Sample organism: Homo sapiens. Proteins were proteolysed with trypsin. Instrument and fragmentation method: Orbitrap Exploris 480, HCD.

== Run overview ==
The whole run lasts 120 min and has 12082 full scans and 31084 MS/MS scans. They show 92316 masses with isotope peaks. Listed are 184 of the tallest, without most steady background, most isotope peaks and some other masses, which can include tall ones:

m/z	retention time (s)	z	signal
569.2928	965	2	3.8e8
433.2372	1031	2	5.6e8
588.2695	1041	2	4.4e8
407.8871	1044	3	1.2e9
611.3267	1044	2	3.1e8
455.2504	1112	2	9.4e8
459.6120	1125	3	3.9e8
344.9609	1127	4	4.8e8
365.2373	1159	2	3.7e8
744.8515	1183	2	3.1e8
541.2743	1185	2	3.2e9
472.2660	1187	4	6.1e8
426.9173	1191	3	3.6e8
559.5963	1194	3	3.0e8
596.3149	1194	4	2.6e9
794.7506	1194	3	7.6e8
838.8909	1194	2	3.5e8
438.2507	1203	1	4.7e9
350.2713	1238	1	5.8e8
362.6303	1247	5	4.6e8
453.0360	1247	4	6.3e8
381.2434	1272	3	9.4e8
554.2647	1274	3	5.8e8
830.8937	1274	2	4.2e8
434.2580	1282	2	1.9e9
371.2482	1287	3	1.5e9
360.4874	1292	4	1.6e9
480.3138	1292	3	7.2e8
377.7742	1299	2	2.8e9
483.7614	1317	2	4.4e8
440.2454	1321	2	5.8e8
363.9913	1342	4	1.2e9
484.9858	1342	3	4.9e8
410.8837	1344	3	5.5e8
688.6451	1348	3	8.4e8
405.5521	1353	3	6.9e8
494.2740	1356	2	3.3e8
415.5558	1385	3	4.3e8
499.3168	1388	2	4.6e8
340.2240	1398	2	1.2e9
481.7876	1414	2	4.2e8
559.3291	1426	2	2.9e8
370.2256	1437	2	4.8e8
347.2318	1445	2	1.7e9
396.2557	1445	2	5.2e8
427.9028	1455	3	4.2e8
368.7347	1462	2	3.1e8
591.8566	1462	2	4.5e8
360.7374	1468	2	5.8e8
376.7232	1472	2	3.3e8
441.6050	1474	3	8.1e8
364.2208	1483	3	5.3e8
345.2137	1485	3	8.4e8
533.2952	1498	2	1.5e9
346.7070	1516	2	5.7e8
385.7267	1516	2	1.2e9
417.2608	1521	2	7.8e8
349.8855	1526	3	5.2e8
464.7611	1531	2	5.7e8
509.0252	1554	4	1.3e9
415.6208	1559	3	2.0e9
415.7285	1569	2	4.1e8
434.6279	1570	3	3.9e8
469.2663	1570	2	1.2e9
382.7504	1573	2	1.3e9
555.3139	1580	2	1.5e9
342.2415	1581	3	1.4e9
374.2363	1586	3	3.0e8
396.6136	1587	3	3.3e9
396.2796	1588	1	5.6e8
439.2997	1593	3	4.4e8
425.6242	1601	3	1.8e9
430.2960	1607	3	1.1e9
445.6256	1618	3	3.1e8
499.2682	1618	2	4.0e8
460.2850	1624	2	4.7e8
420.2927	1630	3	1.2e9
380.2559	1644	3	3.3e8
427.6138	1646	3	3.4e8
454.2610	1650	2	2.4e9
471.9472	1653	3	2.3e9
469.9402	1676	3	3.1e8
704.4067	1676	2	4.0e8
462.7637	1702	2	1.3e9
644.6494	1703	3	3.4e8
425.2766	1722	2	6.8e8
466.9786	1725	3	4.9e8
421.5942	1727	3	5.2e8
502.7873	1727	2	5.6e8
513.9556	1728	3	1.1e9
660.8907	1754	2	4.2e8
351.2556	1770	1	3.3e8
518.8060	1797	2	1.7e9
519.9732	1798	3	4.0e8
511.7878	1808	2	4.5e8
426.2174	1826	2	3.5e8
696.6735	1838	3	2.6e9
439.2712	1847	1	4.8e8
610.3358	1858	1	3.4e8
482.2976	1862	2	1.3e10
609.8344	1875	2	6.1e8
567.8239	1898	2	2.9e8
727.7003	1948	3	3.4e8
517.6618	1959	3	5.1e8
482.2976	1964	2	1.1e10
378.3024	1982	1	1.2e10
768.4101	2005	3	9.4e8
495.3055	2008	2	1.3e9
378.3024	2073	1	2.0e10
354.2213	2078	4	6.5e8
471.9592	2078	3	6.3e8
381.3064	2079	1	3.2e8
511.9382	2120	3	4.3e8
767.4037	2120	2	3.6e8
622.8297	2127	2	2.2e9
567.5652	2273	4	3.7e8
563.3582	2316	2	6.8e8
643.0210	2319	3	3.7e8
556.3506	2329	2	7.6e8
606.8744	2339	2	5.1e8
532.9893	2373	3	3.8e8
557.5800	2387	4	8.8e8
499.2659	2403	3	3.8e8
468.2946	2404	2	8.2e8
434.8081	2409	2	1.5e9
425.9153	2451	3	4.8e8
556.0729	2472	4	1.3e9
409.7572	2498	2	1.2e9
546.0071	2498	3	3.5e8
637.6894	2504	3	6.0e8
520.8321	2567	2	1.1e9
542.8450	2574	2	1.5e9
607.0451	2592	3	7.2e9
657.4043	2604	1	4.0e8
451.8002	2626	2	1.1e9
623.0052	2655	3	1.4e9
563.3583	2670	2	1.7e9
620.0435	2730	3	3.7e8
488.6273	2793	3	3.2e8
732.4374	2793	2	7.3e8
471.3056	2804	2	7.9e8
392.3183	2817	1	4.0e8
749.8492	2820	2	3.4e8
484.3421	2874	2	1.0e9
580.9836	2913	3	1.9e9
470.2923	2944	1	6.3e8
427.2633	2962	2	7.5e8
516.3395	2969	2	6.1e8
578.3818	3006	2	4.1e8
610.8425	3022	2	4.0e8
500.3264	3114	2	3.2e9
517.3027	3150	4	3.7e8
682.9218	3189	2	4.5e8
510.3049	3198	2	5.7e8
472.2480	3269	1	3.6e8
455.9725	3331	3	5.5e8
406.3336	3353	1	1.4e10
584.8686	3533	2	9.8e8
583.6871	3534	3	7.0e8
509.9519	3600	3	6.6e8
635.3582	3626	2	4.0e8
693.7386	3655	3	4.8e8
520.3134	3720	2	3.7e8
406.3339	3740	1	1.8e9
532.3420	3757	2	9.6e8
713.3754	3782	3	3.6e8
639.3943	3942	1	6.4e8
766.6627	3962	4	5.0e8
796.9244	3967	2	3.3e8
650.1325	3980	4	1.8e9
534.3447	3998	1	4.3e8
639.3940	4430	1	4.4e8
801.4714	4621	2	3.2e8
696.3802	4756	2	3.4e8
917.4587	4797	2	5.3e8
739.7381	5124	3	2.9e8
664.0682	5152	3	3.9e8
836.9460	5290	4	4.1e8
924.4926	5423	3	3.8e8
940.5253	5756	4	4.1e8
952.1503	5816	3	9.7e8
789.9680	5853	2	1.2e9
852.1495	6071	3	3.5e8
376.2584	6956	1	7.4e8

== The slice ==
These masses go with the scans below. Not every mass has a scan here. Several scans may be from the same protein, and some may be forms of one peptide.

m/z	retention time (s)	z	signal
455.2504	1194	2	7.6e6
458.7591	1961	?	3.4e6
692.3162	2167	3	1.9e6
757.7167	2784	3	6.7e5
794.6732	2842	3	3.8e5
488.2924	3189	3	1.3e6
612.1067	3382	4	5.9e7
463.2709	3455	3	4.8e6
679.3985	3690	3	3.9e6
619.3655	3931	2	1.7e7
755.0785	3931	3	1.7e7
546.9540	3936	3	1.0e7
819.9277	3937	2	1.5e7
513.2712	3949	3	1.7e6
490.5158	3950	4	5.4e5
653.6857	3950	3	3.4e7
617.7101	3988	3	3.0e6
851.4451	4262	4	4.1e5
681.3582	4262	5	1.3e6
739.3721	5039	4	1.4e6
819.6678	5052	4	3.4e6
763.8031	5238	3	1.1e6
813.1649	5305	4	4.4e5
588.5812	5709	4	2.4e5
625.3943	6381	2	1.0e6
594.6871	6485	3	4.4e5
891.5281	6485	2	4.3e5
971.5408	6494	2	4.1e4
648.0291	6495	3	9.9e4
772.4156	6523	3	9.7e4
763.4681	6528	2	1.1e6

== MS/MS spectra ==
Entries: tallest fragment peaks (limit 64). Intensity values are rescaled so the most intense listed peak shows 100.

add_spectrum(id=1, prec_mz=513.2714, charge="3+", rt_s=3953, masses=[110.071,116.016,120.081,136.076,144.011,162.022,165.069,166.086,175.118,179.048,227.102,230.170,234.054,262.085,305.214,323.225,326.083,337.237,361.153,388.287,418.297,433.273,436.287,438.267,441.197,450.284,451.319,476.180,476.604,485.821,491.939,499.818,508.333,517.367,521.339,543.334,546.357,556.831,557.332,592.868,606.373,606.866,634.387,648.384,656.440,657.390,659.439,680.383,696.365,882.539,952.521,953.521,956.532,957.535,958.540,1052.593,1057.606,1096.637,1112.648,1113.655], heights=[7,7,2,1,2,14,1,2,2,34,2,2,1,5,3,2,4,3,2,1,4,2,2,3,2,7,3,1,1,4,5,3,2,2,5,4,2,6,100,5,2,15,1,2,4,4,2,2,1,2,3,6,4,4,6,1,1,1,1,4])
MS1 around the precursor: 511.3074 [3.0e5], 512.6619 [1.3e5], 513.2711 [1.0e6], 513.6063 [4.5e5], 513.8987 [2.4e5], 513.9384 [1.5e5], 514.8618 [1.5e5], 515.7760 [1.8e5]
Ion assignments:
- b7 2+, 557.33
- y1, 179.05
- b8 2+, 606.87
- b5 2+, 450.28
- parent-CH4SO 3+, 491.94
- y2-CH4SO, 262.09
- b7, 1113.66
- b1, 418.30
- y2, 326.08
- b3-NH3, 656.44
- b6 2+, 499.82
- whole tag, 305.21
- b3 2+, 337.24
- b5-NH3, 882.54
- int PEVD, 441.20
- y3-CH4SO, 361.15
- b9 2+, 680.38
- b2, 517.37
- int PE, 227.10
- b7-NH3, 1096.64
- y4-CH4SO, 476.18
Call: (tmtpro)-LVRPEVDVM(ox)C(cam)
Confidence in the match: high, 99%
Also possible: -

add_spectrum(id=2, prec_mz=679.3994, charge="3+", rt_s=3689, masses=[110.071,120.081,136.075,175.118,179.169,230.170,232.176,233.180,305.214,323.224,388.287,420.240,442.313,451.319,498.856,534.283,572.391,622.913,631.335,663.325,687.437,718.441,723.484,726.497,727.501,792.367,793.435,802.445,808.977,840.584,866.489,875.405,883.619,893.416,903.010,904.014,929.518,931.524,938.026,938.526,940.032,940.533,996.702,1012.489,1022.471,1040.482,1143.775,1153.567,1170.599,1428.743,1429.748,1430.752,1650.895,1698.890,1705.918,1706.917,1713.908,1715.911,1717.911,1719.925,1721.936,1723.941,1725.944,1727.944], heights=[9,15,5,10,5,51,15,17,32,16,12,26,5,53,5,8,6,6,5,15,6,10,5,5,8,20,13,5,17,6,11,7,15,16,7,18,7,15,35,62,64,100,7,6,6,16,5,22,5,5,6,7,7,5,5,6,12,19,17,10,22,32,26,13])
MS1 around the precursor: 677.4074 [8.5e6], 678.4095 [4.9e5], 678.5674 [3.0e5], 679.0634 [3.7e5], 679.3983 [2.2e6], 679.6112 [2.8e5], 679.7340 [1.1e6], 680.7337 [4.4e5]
Ion assignments:
- y1, 451.32
- whole tag, 305.21
- b1, 420.24
- b7, 1153.57
- b4, 792.37
- y8 2+, 808.98
- b5, 893.42
- b6, 1040.48
- b3, 663.33
- immonium F, 120.08
- y2, 883.62
- b8 2+, 793.44
- b2, 534.28
- y3, 996.70
- b5-H2O, 875.41
- b6-H2O, 1022.47
- y4 2+, 572.39
- a6, 1012.49
- y6 2+, 687.44
- y5 2+, 622.91
- y3 2+, 498.86
- y4, 1143.78
- y2 2+, 442.31
Call: (tmtpro)-DNEETFLK(tmtpro)K(tmtpro)
Confidence in the match: high, 99%
Also possible: -

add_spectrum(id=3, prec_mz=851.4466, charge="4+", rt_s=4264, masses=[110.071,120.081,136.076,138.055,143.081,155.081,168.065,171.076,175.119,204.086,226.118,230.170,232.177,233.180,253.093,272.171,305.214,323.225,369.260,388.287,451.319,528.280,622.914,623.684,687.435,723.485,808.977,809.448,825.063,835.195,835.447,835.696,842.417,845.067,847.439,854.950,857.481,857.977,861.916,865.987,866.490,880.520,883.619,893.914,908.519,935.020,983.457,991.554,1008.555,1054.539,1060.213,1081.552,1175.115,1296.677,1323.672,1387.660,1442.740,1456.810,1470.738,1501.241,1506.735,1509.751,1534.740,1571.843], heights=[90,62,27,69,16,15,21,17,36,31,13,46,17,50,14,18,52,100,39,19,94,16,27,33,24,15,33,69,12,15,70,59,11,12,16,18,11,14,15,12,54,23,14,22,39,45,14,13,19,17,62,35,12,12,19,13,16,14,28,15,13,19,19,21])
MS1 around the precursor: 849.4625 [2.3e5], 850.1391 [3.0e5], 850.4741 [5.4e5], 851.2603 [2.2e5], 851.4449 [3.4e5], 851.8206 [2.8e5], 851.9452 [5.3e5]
Relative to scan 2, this peptide measures about 1366.58 Da heavier. The peaks in common include that scan's y1, y2, y5 2+, y6 2+ and y8 2+.
Ion assignments:
- y1, 451.32
- immonium H, 110.07
- parent-CH4SO 4+, 835.45
- b7, 809.45
- immonium F, 120.08
- parent-CH4SO 4+ M+1, 835.70
- y9 2+, 866.49
- whole tag, 305.21
- y10 2+, 935.02
- b8, 908.52
- b3, 369.26
- y10 3+, 623.68
- y8 2+, 808.98
- b13-CH4SO, 1470.74
- y5 2+, 622.91
- y6 2+, 687.44
- a8, 880.52
- b15 2+, 893.91
- y11 2+, 1008.56
- b12-CH4SO, 1323.67
- b13, 1534.74
- b9 2+, 528.28
- y9-NH3 2+, 857.98
- y2, 883.62
- b12, 1387.66
- b9-CH4SO, 991.55
- a13, 1506.74
- y9-H2O 2+, 857.48
Call: LVRPEVDVM(ox)C(cam)TAFHDNEETFLK(tmtpro)K(tmtpro)
Confidence in the match: high, 99%
Also possible: -

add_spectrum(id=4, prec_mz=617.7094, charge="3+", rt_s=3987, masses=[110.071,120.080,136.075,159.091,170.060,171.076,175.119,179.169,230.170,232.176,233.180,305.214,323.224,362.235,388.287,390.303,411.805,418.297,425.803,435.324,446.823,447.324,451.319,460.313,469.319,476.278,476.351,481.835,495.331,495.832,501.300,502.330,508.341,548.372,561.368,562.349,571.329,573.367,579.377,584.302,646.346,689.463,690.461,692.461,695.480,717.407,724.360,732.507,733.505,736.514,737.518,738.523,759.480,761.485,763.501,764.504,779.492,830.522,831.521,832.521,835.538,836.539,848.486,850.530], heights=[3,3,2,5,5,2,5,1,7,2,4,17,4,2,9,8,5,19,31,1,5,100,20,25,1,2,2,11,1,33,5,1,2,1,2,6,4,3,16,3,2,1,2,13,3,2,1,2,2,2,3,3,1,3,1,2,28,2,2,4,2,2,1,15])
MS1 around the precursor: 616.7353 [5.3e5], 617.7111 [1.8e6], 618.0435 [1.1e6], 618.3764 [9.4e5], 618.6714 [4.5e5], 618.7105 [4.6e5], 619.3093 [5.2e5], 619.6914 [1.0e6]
Ion assignments:
- b2 2+, 425.80
- y4, 779.49
- y1, 451.32
- b1, 418.30
- whole tag, 305.21
- y2, 579.38
- y5, 850.53
- y3, 692.46
- a1, 390.30
- y2-NH3, 562.35
- b3 2+, 501.30
- b5-H2O 2+, 571.33
- y5-H2O, 832.52
- y4-H2O, 761.49
- y2-H2O, 561.37
Call: (tmtpro)-LK(tmtpro)C(triox)ASLQK(tmtpro)
Confidence in the match: fairly high, 90%
Also possible: -

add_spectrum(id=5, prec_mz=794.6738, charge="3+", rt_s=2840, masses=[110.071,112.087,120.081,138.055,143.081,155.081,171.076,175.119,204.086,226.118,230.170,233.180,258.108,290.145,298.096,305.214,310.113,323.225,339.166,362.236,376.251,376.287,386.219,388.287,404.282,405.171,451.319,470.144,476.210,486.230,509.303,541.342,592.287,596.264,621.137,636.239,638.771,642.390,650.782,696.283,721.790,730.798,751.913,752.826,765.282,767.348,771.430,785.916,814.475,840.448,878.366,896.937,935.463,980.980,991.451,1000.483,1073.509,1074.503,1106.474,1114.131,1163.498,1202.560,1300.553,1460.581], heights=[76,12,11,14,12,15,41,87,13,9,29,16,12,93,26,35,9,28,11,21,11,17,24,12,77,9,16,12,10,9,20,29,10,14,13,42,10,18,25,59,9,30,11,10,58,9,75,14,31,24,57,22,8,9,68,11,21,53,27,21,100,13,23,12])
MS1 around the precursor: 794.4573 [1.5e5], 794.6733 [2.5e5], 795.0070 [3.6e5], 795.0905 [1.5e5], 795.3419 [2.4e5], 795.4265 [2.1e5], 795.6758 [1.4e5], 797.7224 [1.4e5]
Ion assignments:
- y10, 1163.50
- y2, 290.15
- y1, 175.12
- b1, 404.28
- immonium H, 110.07
- b4, 771.43
- y8, 991.45
- b9 2+, 696.28
- y6, 765.28
- y7, 878.37
- y5, 636.24
- whole tag, 305.21
- y12 2+, 730.80
- b2, 541.34
- y9, 1106.47
- int C(cam)H, 298.10
- y11 2+, 650.78
- b4 2+, 386.22
- y11, 1300.55
- b3, 642.39
- a1, 376.29
- int C(cam)HGD, 470.14
- immonium R-NH3, 112.09
- y12, 1460.58
- y4, 476.21
- b8 2+, 638.77
- b10 2+, 752.83
- y3, 405.17
- y12-H2O 2+, 721.79
- y5-NH3 2+, 310.11
Call: (tmtpro)-VHTEC(triox)C(cam)HGDLLEC(cam)ADDR
Confidence in the match: fairly high, 90%
Also possible: -

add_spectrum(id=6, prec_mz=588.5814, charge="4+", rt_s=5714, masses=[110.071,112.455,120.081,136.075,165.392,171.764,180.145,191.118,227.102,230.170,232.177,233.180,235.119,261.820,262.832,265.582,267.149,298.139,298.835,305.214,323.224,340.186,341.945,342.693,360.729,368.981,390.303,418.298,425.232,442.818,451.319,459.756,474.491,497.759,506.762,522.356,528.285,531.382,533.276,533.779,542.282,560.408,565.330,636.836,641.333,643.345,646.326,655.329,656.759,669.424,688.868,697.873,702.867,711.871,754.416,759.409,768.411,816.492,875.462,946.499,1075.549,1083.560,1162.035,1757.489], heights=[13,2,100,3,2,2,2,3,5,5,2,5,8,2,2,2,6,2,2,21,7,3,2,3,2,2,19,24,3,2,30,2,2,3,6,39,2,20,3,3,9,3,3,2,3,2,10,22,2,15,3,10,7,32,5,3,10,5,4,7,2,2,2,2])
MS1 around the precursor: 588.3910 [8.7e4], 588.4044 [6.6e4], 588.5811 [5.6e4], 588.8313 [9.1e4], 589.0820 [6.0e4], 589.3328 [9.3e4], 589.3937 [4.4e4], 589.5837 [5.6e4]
Ion assignments:
- immonium F, 120.08
- y2, 522.36
- b9 2+, 711.87
- y1, 451.32
- b8 2+, 655.33
- whole tag, 305.21
- y3, 669.42
- immonium H, 110.07
- b8-H2O 2+, 646.33
- b10 2+, 768.41
- b6 2+, 542.28
- b9-H2O 2+, 702.87
- b5 2+, 506.76
- int PE, 227.10
- y4, 816.49
- b6-H2O 2+ M+1, 533.78
- immonium Y, 136.08
- b6-H2O 2+, 533.28
- b4 2+, 425.23
- b3-H2O 2+, 342.69
- b5-H2O 2+, 497.76
- int PEL, 340.19
- b10-H2O 2+, 759.41
- b6, 1083.56
- int APE, 298.14
Call: (tmtpro)-HPYFYAPELLFFAK(tmtpro)
Confidence in the match: high, 99%
Also possible: -

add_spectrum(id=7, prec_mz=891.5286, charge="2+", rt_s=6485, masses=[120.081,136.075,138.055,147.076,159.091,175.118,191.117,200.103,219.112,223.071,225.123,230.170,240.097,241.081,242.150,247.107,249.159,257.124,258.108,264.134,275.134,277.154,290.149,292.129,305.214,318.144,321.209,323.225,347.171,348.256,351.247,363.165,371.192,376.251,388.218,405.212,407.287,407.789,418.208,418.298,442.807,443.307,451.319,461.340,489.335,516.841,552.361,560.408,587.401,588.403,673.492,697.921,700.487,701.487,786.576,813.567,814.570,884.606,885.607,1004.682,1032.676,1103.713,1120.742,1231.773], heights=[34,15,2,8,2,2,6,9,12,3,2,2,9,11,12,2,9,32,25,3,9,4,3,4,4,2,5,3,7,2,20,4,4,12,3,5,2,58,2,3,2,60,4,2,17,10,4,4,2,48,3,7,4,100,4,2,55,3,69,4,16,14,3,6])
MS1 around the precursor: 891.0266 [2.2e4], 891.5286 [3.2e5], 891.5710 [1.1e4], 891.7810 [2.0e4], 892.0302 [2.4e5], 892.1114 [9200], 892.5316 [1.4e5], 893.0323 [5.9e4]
Ion assignments:
- b4, 701.49
- b6, 885.61
- b5, 814.57
- b3, 588.40
- immonium F, 120.08
- y2-H2O, 257.12
- y2-NH3, 258.11
- b2, 489.34
- b7, 1032.68
- immonium Y, 136.08
- b8, 1103.71
- int AF, 219.11
- int LQ, 242.15
- b1, 376.25
- y2, 275.13
- int YL-CO, 249.16
- int AQ, 200.10
- y1, 147.08
- int FAQ, 347.17
- int AF-CO, 191.12
- b9, 1231.77
- int QYL, 405.21
- int YL, 277.15
- a5, 786.58
- whole tag, 305.21
- y3-NH3, 371.19
- a3, 560.41
- a7, 1004.68
- int QY, 292.13
- int AQY, 363.17
- int AFA, 290.15
- a4, 673.49
- int QY-CO, 264.13
- y3, 388.22
- int AFAQ, 418.21
- a2, 461.34
- a1, 348.26
Call: (tmtpro)-ALVLIAFAQYLQQ
Confidence in the match: high, 99%
Also possible: -

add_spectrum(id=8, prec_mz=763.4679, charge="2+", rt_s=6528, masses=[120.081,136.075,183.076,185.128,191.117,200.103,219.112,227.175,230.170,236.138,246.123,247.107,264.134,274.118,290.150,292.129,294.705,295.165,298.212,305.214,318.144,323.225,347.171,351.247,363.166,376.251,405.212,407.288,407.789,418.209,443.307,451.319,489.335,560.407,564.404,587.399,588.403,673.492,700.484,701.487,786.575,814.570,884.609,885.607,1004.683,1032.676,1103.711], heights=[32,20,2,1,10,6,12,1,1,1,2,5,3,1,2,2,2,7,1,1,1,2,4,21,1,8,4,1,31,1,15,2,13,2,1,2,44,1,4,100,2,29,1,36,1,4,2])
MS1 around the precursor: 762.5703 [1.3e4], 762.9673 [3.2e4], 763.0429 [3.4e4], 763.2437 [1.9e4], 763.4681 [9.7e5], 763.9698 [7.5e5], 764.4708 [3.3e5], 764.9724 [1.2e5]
Compared with scan 7, this peptide measures about 256.12 Da lighter. The peaks in common include scan 7's b1, b2, b3, b4, b5, b6, b7 and b8.
Ion assignments:
- b4, 701.49
- b3, 588.40
- b6, 885.61
- immonium F, 120.08
- b5, 814.57
- immonium Y, 136.08
- b2, 489.34
- int AF, 219.11
- int AF-CO, 191.12
- b1, 376.25
- y2, 295.17
- int AQ, 200.10
- y3-H2O, 405.21
- b7, 1032.68
- int FAQ, 347.17
- int QY-CO, 264.13
- b8, 1103.71
- a5, 786.58
- a3, 560.41
- int AFA, 290.15
- int QY, 292.13
- whole tag, 305.21
- a4, 673.49
- int IA, 185.13
- int AFAQ, 418.21
- a7, 1004.68
- int LI, 227.18
- int AQY, 363.17
- int LIA, 298.21
Call: (tmtpro)-ALVLIAFAQYL
Confidence in the match: high, 99%
Also possible: -

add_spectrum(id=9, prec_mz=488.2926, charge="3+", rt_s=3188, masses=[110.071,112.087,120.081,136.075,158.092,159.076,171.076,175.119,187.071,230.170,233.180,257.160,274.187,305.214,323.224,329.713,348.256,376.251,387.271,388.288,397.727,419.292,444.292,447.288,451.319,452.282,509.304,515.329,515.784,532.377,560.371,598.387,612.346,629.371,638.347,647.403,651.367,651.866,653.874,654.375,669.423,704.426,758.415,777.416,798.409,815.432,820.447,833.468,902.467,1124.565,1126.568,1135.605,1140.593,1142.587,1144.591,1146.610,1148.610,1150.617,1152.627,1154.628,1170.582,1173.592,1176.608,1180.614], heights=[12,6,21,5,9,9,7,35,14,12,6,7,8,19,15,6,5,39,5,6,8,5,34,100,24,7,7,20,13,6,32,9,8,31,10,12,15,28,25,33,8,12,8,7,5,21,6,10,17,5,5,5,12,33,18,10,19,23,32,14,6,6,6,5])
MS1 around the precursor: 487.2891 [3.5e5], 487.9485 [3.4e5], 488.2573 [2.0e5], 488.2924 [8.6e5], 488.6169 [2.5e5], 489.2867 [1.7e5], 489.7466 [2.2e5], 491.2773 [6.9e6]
Ion assignments:
- y1, 451.32
- immonium F, 120.08
- whole tag, 305.21
- b3, 638.35
- y2, 598.39
- y3, 669.42
- b4 2+, 397.73
- b2, 509.30
- b4-NH3, 777.42
- b1, 452.28
- immonium R-NH3, 112.09
Call: (tmtpro)-FGERAFK(tmtpro)
Confidence in the match: fairly high, 90%
Also possible: -

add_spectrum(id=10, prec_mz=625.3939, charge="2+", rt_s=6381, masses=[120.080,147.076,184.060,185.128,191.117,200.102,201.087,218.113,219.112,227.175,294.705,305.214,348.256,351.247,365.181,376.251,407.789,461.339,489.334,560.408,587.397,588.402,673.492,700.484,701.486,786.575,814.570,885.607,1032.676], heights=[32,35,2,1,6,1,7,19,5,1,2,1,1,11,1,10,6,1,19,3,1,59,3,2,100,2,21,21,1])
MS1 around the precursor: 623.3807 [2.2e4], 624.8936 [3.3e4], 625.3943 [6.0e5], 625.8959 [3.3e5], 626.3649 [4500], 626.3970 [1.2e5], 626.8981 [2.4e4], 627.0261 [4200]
Against scan 8, the neutral mass is about 276.15 Da lighter. The peaks in common include that scan's b1, b2, b3, b4, b5, b6 and b7.
Ion assignments:
- b4, 701.49
- b3, 588.40
- y1, 147.08
- immonium F, 120.08
- b6, 885.61
- b5, 814.57
- y2, 218.11
- b2, 489.33
- b1, 376.25
- y2-NH3, 201.09
- int AF-CO, 191.12
- int AF, 219.11
- a3, 560.41
- a4, 673.49
- a5, 786.58
- a2, 461.34
- int LI, 227.18
- a1, 348.26
- y3, 365.18
- b7, 1032.68
- int IA, 185.13
- y2-H2O, 200.10
- whole tag, 305.21
Call: (tmtpro)-ALVLIAFAQ
Confidence in the match: high, 99%
Also possible: -

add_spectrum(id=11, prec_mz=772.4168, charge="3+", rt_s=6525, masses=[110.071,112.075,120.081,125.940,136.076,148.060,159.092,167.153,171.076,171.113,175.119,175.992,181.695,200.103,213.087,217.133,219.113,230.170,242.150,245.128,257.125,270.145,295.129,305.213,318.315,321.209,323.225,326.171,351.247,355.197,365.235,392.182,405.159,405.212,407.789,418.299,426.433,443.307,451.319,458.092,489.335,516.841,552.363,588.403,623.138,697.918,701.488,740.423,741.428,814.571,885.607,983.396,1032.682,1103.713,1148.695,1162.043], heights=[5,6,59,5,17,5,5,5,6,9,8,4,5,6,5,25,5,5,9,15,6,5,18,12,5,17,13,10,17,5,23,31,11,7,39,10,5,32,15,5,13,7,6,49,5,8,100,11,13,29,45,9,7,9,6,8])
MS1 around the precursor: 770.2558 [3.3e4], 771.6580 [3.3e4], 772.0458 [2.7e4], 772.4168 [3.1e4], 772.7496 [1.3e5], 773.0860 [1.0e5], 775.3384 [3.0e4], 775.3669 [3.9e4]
Relative to scan 7, the neutral mass is about 533.19 Da heavier. Shared peaks include scan 7's b2, b3, b4, b5, b6, b7 and b8.
Ion assignments:
- b4, 701.49
- immonium F, 120.08
- b3, 588.40
- b6, 885.61
- y3, 392.18
- b5, 814.57
- int PF-CO, 217.13
- y2, 295.13
- immonium Y, 136.08
- int PF, 245.13
- b2, 489.34
- whole tag, 305.21
- int C(cam)PF, 405.16
- int LQ, 242.15
- b8, 1103.71
- b7, 1032.68
- int QYL, 405.21
- int AQ, 200.10
- int QQ, 257.13
- int AF, 219.11
- y1, 148.06
Call: (tmtpro)-ALVLIAFAQYLQQC(cam)PFE
Confidence in the match: high, 98%
Also possible: -

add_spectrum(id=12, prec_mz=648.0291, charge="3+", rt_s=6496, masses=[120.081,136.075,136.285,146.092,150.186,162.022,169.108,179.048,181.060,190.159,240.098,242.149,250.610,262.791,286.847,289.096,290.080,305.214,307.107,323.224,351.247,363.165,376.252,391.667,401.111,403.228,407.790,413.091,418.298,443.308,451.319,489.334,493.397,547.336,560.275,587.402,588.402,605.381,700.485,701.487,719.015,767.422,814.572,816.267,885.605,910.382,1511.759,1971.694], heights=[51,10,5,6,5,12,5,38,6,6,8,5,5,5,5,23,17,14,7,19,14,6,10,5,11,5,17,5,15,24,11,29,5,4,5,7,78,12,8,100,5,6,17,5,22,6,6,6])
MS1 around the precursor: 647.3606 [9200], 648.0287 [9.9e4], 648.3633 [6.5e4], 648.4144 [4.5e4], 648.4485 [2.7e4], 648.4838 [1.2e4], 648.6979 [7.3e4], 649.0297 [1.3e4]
Relative to scan 7, this peptide measures about 160.02 Da heavier. The peaks in common include that scan's b1, b2, b3, b4, b5 and b6. Moved by the same mass: that scan's y1 to 307.11 (y2 here).
Ion assignments:
- b4, 701.49
- b3, 588.40
- immonium F, 120.08
- y1, 179.05
- b2, 489.33
- y2-H2O, 289.10
- b6, 885.61
- y2-NH3, 290.08
- b5, 814.57
- whole tag, 305.21
- immonium Y, 136.08
- b1, 376.25
- y2, 307.11
- int AQY, 363.17
- int LQ, 242.15
Call: (tmtpro)-ALVLIAFAQYLQQC(cam)
Confidence in the match: high, 99%
Also possible: -

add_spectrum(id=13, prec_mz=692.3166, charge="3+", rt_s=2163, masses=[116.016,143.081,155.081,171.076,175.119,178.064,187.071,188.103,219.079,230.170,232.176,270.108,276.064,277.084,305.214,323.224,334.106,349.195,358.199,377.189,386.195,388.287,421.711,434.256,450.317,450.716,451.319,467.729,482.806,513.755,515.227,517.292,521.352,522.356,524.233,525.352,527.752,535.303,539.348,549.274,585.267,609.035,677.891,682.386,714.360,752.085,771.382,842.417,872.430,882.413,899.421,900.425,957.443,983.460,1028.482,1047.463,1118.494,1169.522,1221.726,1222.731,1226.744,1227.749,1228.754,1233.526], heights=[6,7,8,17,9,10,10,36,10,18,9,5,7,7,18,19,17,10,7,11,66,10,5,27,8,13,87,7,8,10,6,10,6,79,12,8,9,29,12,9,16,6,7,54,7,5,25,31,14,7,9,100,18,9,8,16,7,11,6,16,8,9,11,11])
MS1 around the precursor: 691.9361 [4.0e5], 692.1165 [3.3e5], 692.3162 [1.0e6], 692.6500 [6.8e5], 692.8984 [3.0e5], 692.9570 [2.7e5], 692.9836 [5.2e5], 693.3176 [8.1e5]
Ion assignments:
- y1, 451.32
- y2, 522.36
- y3, 682.39
- y4, 842.42
- b2, 535.30
- b1, 434.26
- y5, 957.44
- whole tag, 305.21
- b6, 1047.46
- b8, 1233.53
- b2-H2O, 517.29
- y6, 1028.48
- b7, 1118.49
- y4 2+, 421.71
Call: (tmtpro)-ETYGEM(diox)ADC(cam)C(cam)AK(tmtpro)
Confidence in the match: fairly high, 85%
Also possible: -

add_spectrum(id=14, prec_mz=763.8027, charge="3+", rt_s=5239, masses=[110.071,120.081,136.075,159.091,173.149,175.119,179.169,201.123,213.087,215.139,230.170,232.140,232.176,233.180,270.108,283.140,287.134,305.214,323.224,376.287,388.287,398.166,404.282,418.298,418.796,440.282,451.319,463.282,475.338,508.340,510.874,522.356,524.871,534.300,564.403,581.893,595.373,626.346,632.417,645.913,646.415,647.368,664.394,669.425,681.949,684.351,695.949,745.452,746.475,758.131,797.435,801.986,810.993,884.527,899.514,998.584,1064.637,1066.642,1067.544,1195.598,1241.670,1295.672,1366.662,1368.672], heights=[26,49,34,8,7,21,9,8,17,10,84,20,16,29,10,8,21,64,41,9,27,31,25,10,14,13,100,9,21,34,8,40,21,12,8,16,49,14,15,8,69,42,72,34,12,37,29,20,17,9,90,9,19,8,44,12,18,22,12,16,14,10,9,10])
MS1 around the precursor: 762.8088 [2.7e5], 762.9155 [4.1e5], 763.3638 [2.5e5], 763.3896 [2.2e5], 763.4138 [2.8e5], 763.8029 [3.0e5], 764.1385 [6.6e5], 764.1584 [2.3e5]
Ion assignments:
- y1, 451.32
- b6 2+, 646.42
- whole tag, 305.21
- immonium F, 120.08
- y5, 899.51
- y2, 522.36
- y3, 669.43
- b7 2+, 695.95
- b1, 404.28
- b4 2+, 524.87
- b3 2+, 475.34
- b9 2+, 810.99
- b8 2+, 746.48
- b5 2+, 581.89
- y8, 1241.67
- b2 2+, 418.80
- y6, 998.58
- a1, 376.29
- b9-H2O 2+, 801.99
- parent-NH3 3+, 758.13
- b10 2+, 884.53
Call: (tmtpro)-VK(tmtpro)LVNEVTEFAK(tmtpro)
Confidence in the match: high, 99%
Also possible: -

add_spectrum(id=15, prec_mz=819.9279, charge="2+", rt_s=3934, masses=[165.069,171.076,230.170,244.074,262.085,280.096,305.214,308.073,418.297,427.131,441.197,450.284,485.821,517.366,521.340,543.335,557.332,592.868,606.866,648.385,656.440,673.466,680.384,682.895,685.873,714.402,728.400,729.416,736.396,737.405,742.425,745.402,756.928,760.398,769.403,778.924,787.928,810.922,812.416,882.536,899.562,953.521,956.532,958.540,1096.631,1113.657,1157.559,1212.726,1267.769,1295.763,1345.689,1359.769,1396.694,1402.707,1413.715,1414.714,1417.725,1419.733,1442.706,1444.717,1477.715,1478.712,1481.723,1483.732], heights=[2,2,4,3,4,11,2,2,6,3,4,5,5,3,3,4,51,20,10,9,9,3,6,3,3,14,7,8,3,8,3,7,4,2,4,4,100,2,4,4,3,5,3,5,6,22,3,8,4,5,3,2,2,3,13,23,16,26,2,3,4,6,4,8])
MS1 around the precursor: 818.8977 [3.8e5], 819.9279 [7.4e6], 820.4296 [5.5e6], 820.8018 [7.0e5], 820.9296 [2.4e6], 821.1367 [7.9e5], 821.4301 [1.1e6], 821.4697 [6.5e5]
Compared with scan 1, this peptide measures about 101.05 Da heavier. The peaks in common include that scan's b1, b2, b5 2+, b7, b7 2+, b8 2+ and b9 2+. Moved by the same mass: that scan's y1 to 280.10 (y2 here), y2 to 427.13 (y3 here).
Ion assignments:
- parent-CH4SO 2+, 787.93
- b7 2+, 557.33
- b7, 1113.66
- y2, 280.10
- b8 2+, 606.87
- b3-NH3, 656.44
- b8, 1212.73
- b9 2+, 680.38
- b7-NH3, 1096.63
- b1, 418.30
- b5 2+, 450.28
- b9-CH4SO, 1295.76
- y2-H2O, 262.09
- b5-NH3, 882.54
- int PEVD, 441.20
- b2, 517.37
- b3, 673.47
- b5, 899.56
- y10-CH4SO, 1157.56
- y3, 427.13
- b10 2+, 760.40
- whole tag, 305.21
- parent-H2O 2+, 810.92
- b9, 1359.77
Call: (tmtpro)-LVRPEVDVM(ox)C(cam)T
Confidence in the match: high, 99%
Also possible: -

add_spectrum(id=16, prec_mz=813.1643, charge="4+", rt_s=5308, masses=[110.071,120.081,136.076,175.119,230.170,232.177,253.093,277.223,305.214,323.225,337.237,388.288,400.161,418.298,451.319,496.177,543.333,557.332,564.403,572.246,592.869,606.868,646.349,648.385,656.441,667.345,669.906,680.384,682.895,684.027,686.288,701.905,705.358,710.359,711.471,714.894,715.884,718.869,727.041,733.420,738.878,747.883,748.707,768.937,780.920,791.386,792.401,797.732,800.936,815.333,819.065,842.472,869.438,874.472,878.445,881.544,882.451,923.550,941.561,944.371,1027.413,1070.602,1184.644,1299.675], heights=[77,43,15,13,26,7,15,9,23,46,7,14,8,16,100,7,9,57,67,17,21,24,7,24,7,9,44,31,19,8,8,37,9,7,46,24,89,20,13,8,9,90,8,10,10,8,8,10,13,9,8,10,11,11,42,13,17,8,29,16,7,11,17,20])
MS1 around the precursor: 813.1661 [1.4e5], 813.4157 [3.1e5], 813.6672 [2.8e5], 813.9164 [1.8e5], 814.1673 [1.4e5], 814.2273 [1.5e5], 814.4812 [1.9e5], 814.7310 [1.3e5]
Relative to scan 15, the neutral mass is about 1610.79 Da heavier. Recurring here: scan 15's b1, b7 2+ and b8 2+.
Ion assignments:
- y1, 451.32
- b10 2+, 747.88
- immonium H, 110.07
- y2, 564.40
- b7 2+, 557.33
- y3, 711.47
- immonium F, 120.08
- y12 2+, 878.45
- y5, 941.56
- b8 2+, 606.87
- whole tag, 305.21
- y8, 1299.68
- y9 2+, 718.87
- y7, 1184.64
- b1, 418.30
- int HD, 253.09
- b5-H2O, 881.54
- y6, 1070.60
- y12-H2O 2+, 869.44
- b10-H2O 2+, 738.88
- y10 2+, 792.40
- int FHD, 400.16
- y5-H2O, 923.55
- b3 2+, 337.24
- b3-NH3, 656.44
- int HDNE, 496.18
- y9-NH3 2+, 710.36
Call: (tmtpro)-LVRPEVDVMC(triox)TAFHDNEETFLK(tmtpro)
Confidence in the match: fairly high, 85%
Also possible: -

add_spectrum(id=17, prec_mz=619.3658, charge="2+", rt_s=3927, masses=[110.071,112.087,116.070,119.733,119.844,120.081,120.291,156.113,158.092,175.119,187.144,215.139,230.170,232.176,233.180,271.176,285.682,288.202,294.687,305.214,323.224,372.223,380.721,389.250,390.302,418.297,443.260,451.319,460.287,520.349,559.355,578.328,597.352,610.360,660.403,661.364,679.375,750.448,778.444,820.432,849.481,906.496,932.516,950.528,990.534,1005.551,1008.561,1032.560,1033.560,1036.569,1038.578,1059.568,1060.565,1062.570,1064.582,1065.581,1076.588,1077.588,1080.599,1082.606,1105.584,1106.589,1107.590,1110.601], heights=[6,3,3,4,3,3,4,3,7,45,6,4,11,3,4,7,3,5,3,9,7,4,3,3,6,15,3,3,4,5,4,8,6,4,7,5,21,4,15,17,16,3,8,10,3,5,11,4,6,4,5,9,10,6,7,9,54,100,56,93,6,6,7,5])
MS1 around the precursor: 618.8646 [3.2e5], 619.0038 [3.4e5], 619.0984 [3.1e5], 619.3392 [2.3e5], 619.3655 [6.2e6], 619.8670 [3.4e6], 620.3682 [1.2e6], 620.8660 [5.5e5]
Ion assignments:
- y1, 175.12
- b3, 679.38
- y7, 820.43
- b5, 849.48
- b1, 418.30
- b4, 778.44
- b6, 950.53
- whole tag, 305.21
- b2, 578.33
- b6-H2O, 932.52
- y2-NH3, 271.18
- y1-NH3, 158.09
- y6, 660.40
- a1, 390.30
- y2, 288.20
- b3-H2O, 661.36
- y4, 460.29
- y5, 559.36
- parent-H2O 2+, 610.36
- a4, 750.45
- y3-NH3, 372.22
- y3, 389.25
- immonium R-NH3, 112.09
- y4-NH3, 443.26
Call: (tmtpro)-LC(cam)TVATLR
Confidence in the match: high, 99%
Also possible: -

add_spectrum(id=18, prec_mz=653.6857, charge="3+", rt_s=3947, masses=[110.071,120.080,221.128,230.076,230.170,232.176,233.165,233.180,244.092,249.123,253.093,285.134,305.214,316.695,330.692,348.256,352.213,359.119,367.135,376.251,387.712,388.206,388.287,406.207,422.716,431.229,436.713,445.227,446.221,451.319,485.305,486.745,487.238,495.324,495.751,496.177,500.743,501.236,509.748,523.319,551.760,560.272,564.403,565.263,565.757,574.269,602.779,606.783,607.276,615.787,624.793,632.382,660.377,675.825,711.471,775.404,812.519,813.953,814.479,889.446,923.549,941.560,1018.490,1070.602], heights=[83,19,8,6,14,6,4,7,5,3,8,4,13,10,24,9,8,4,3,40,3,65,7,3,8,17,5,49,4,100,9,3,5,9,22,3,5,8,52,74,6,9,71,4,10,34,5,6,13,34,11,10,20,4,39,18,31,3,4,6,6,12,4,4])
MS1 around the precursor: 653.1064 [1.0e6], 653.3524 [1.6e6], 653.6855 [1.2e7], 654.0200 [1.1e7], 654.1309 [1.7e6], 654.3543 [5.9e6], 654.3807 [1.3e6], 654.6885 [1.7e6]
Relative to scan 16, this peptide measures about 1290.59 Da lighter. The peaks in common include scan 16's y1, y2, y3, y5 and y6.
Ion assignments:
- y1, 451.32
- immonium H, 110.07
- b2, 523.32
- y2, 564.40
- b4 2+, 388.21
- b6 2+, 509.75
- b5 2+, 445.23
- b1, 376.25
- y3, 711.47
- b8-H2O 2+, 615.79
- b7 2+, 574.27
- y4, 812.52
- b3 2+, 330.69
- b3, 660.38
- immonium F, 120.08
- b4, 775.40
- whole tag, 305.21
- y5, 941.56
- b8 2+, 624.79
- b7-NH3 2+, 565.76
- a3, 632.38
- a2, 495.32
- a1, 348.26
- b6-NH3 2+, 501.24
- int HD, 253.09
- int TF-CO, 221.13
- int DN, 230.08
- b5, 889.45
- y5-H2O, 923.55
- b6-H2O 2+, 500.74
- b5-NH3 2+, 436.71
- int NE, 244.09
- b7-H2O 2+, 565.26
- int DNE, 359.12
- int FH, 285.13
- b6, 1018.49
- y6, 1070.60
- int HDNE, 496.18
- int HDN, 367.14
- int TF, 249.12
Call: (tmtpro)-AFHDNEETFLK(tmtpro)
Confidence in the match: high, 99%
Also possible: -

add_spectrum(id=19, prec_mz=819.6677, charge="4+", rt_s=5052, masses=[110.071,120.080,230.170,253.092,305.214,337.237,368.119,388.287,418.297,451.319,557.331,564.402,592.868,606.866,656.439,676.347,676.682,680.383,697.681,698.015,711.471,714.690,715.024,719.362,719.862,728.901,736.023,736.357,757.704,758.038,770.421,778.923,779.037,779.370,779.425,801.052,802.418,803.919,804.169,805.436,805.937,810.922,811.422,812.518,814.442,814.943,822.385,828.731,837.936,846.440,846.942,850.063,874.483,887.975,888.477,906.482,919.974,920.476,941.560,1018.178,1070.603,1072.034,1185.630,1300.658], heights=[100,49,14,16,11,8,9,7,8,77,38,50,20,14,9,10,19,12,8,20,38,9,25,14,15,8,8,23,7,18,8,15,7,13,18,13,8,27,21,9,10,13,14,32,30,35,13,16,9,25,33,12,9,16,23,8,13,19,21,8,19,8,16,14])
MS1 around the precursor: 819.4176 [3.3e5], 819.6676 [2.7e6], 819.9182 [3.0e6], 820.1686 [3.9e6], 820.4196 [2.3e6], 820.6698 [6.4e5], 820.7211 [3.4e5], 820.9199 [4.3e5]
Against scan 15, the neutral mass is about 1636.80 Da heavier. Shared peaks include scan 15's b1, b7 2+, b8 2+ and b9 2+.
Ion assignments:
- immonium H, 110.07
- y1, 451.32
- y2, 564.40
- immonium F, 120.08
- b7 2+, 557.33
- y3, 711.47
- b12 2+ M+1, 846.94
- y4, 812.52
- b12 2+, 846.44
- y5, 941.56
- b13 2+ M+1, 920.48
- y6, 1070.60
- y7, 1185.63
- int HD, 253.09
- y9 2+ M+1, 719.86
- b8 2+, 606.87
- b11 2+ M+1, 811.42
- y9 2+, 719.36
- y8, 1300.66
- b13 2+, 919.97
- b17 3+ M+1, 779.37
- b11 2+, 810.92
- b9 2+, 680.38
- whole tag, 305.21
- int HDN(deam), 368.12
- b3-NH3, 656.44
- b1, 418.30
- b3 2+, 337.24
- b15 3+, 697.68
- b16 3+, 736.02
- b17 3+, 779.04
Call: (tmtpro)-LVRPEVDVM(ox)C(cam)TAFHDN(deam)EETFLK(tmtpro)
Confidence in the match: high, 98%
Also possible: -

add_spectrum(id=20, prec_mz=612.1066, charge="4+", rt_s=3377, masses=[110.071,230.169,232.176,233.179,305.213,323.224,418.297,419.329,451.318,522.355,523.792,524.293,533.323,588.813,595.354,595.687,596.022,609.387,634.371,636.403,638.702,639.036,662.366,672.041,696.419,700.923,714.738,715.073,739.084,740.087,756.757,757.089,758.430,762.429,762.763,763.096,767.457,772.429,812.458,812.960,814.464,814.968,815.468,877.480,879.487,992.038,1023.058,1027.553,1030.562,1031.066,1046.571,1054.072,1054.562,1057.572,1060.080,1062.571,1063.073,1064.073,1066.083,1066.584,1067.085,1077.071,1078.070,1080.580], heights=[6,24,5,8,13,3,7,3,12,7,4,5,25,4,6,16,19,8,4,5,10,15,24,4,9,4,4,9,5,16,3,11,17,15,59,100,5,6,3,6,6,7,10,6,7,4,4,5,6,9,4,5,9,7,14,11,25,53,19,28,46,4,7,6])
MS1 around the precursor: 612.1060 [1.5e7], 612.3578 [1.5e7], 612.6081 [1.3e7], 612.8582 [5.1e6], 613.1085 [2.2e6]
Ion assignments:
- b2, 533.32
- b3, 662.37
- whole tag, 305.21
- y1, 451.32
- y4, 696.42
- y3, 609.39
- y2, 522.36
- b1, 418.30
- y11 3+, 595.35
- y5, 767.46
- b6, 1046.57
- b6 2+, 523.79
- a3, 634.37
Call: (tmtpro)-LDELRDE(me)GK(tmtpro)ASSAK(tmtpro)
Confidence in the match: very low, 35%
Also possible: -

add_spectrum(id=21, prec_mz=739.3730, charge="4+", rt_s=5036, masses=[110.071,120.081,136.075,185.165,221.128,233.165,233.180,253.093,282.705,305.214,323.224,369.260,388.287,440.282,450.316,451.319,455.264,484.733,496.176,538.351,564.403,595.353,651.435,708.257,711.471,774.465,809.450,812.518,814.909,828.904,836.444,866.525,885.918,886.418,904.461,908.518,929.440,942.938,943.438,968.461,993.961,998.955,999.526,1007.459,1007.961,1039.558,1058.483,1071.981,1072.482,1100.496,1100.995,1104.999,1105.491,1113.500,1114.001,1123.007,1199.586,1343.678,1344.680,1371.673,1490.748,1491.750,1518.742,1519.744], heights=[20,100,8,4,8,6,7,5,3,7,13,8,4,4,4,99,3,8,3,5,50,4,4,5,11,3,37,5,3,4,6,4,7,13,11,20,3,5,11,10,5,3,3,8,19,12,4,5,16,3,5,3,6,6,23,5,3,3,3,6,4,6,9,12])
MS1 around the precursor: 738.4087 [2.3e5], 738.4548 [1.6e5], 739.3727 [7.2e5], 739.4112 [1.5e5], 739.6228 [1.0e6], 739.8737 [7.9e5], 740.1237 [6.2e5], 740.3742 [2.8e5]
Compared with scan 16, this peptide measures about 295.17 Da lighter. Shared peaks include that scan's y1, y2 and y3.
Ion assignments:
- immonium F, 120.08
- y1, 451.32
- y2, 564.40
- b7, 809.45
- b19-NH3 2+, 1114.00
- b8, 908.52
- immonium H, 110.07
- b17 2+ M+1, 1007.96
- b15 2+ M+1, 886.42
- b13 M+1, 1519.74
- b9, 1039.56
- b16 2+ M+1, 943.44
- y3, 711.47
- b13, 1518.74
- b17 2+, 1007.46
- b3, 369.26
- whole tag, 305.21
- b15 2+, 885.92
- b19-H2O 2+, 1113.50
- a13 M+1, 1491.75
- b12, 1371.67
- y4, 812.52
- b16 2+, 942.94
- b18 2+, 1071.98
- int HD, 253.09
- a2, 185.17
- a13, 1490.75
- b5, 595.35
- y2 2+, 282.71
- a12 M+1, 1344.68
- int HDNE, 496.18
- a12, 1343.68
- b10, 1199.59
- b17-NH3 2+, 998.96
Call: LVRPEVDVMC(cam)TAFHDNEETFLK(tmtpro)
Confidence in the match: high, 99%
Also possible: -

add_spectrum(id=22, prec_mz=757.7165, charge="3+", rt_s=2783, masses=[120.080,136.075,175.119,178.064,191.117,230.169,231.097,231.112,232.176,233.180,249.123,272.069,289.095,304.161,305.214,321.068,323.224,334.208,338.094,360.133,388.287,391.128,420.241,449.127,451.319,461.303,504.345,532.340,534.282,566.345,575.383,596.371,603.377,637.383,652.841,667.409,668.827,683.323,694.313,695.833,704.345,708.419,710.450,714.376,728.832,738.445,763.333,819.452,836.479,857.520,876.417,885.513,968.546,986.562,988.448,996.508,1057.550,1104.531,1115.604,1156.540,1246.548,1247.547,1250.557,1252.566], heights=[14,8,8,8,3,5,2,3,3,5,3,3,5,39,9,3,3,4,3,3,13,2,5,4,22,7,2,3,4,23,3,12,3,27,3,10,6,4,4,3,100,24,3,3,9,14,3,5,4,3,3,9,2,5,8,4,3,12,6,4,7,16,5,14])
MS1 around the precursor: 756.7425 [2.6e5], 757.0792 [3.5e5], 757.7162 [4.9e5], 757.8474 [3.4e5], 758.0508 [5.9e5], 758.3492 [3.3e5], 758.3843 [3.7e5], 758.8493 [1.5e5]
Ion assignments:
- y3, 637.38
- y4, 708.42
- y2, 566.35
- y1, 451.32
- immonium F, 120.08
- b4, 738.45
- b2, 596.37
- b3, 667.41
- b5, 885.51
- whole tag, 305.21
- immonium Y, 136.08
- b7, 1115.60
- y5-NH3, 819.45
- b6, 986.56
- y5, 836.48
- y6, 996.51
- b3 2+, 334.21
- int C(cam)C(cam)Q, 449.13
- y7, 1156.54
- a5, 857.52
- int K(tmtpro)AA, 575.38
- int C(cam)QA, 360.13
- a4, 710.45
- b6-H2O, 968.55
- int TEC(cam), 391.13
Call: YK(tmtpro)AAFTEC(cam)C(cam)QAADK(tmtpro)
Confidence in the match: high, 99%
Also possible: -

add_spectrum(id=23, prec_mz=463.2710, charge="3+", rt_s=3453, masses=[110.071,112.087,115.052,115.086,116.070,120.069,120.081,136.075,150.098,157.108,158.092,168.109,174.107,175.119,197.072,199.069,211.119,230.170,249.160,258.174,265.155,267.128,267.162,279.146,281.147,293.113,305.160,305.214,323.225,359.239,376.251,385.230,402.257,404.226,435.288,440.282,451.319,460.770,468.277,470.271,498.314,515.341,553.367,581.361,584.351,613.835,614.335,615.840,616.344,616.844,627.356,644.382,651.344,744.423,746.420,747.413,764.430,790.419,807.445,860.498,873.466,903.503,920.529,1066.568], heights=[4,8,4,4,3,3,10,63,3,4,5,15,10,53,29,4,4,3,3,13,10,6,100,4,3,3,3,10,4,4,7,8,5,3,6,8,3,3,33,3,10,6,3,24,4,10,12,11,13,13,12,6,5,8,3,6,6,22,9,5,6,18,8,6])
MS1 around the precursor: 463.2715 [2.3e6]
Ion assignments:
- immonium Y, 136.08
- y1, 175.12
- b1, 468.28
- b2, 581.36
- y6-NH3, 790.42
- y7-NH3, 903.50
- y4 2+, 258.17
- y5-NH3, 627.36
- y4-NH3, 498.31
- whole tag, 305.21
- y6, 807.45
- y3-NH3, 385.23
- b3, 744.42
- immonium R-NH3, 112.09
- a1, 440.28
- y7, 920.53
- y4, 515.34
- b4, 873.47
- y5, 644.38
- y3, 402.26
- y1-NH3, 158.09
- y1-H2O, 157.11
- a2, 553.37
- int YE, 293.11
- int EIAR, 470.27
- y7 2+, 460.77
- y6 2+, 404.23
Call: (tmtpro)-YLYEIARR
Confidence in the match: high, 99%
Also possible: -

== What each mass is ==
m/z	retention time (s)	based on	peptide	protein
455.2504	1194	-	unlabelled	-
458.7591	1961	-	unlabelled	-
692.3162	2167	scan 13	(tmtpro)-ETYGEM(diox)ADC(cam)C(cam)AK(tmtpro)	ALB
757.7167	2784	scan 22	YK(tmtpro)AAFTEC(cam)C(cam)QAADK(tmtpro)	ALB
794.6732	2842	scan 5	(tmtpro)-VHTEC(triox)C(cam)HGDLLEC(cam)ADDR	ALB
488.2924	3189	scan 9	(tmtpro)-FGERAFK(tmtpro)	ALB
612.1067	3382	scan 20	(tmtpro)-LDELRDE(me)GK(tmtpro)ASSAK(tmtpro) (only a guess)	ALB, if the peptide is right
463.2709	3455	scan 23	(tmtpro)-YLYEIARR	ALB
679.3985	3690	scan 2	(tmtpro)-DNEETFLK(tmtpro)K(tmtpro)	ALB
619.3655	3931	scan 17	(tmtpro)-LC(cam)TVATLR	ALB
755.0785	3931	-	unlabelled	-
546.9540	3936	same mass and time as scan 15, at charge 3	(tmtpro)-LVRPEVDVM(ox)C(cam)T	ALB
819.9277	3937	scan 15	(tmtpro)-LVRPEVDVM(ox)C(cam)T	ALB
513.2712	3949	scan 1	(tmtpro)-LVRPEVDVM(ox)C(cam)	ALB
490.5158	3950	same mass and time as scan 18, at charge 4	(tmtpro)-AFHDNEETFLK(tmtpro)	ALB
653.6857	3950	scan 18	(tmtpro)-AFHDNEETFLK(tmtpro)	ALB
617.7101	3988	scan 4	(tmtpro)-LK(tmtpro)C(triox)ASLQK(tmtpro)	ALB
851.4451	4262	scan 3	LVRPEVDVM(ox)C(cam)TAFHDNEETFLK(tmtpro)K(tmtpro)	ALB
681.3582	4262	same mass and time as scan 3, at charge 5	LVRPEVDVM(ox)C(cam)TAFHDNEETFLK(tmtpro)K(tmtpro)	ALB
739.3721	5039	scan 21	LVRPEVDVMC(cam)TAFHDNEETFLK(tmtpro)	ALB
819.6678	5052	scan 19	(tmtpro)-LVRPEVDVM(ox)C(cam)TAFHDN(deam)EETFLK(tmtpro)	ALB
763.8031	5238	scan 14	(tmtpro)-VK(tmtpro)LVNEVTEFAK(tmtpro)	ALB
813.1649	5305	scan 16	(tmtpro)-LVRPEVDVMC(triox)TAFHDNEETFLK(tmtpro)	ALB
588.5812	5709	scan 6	(tmtpro)-HPYFYAPELLFFAK(tmtpro)	ALB
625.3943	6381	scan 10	(tmtpro)-ALVLIAFAQ	ALB
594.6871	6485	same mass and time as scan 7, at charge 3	(tmtpro)-ALVLIAFAQYLQQ	ALB
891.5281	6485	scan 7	(tmtpro)-ALVLIAFAQYLQQ	ALB
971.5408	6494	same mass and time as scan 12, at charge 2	(tmtpro)-ALVLIAFAQYLQQC(cam)	ALB
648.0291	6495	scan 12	(tmtpro)-ALVLIAFAQYLQQC(cam)	ALB
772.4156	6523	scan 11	(tmtpro)-ALVLIAFAQYLQQC(cam)PFE	ALB
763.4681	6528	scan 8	(tmtpro)-ALVLIAFAQYL	ALB

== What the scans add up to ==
- Scans 1, 2, 3, 4, 5, 6, 7, 8, 9, 10, 11, 12, 13, 14, 15, 16, 17, 18, 19, 21, 22 and 23: 20 peptides of Albumin (ALB, P02768). These scans cover residues 45-61, 64-75, 98-117, 139-183, 185-198, 222-236 and 265-281 of its 609 residues. Scan 20 may belong here too.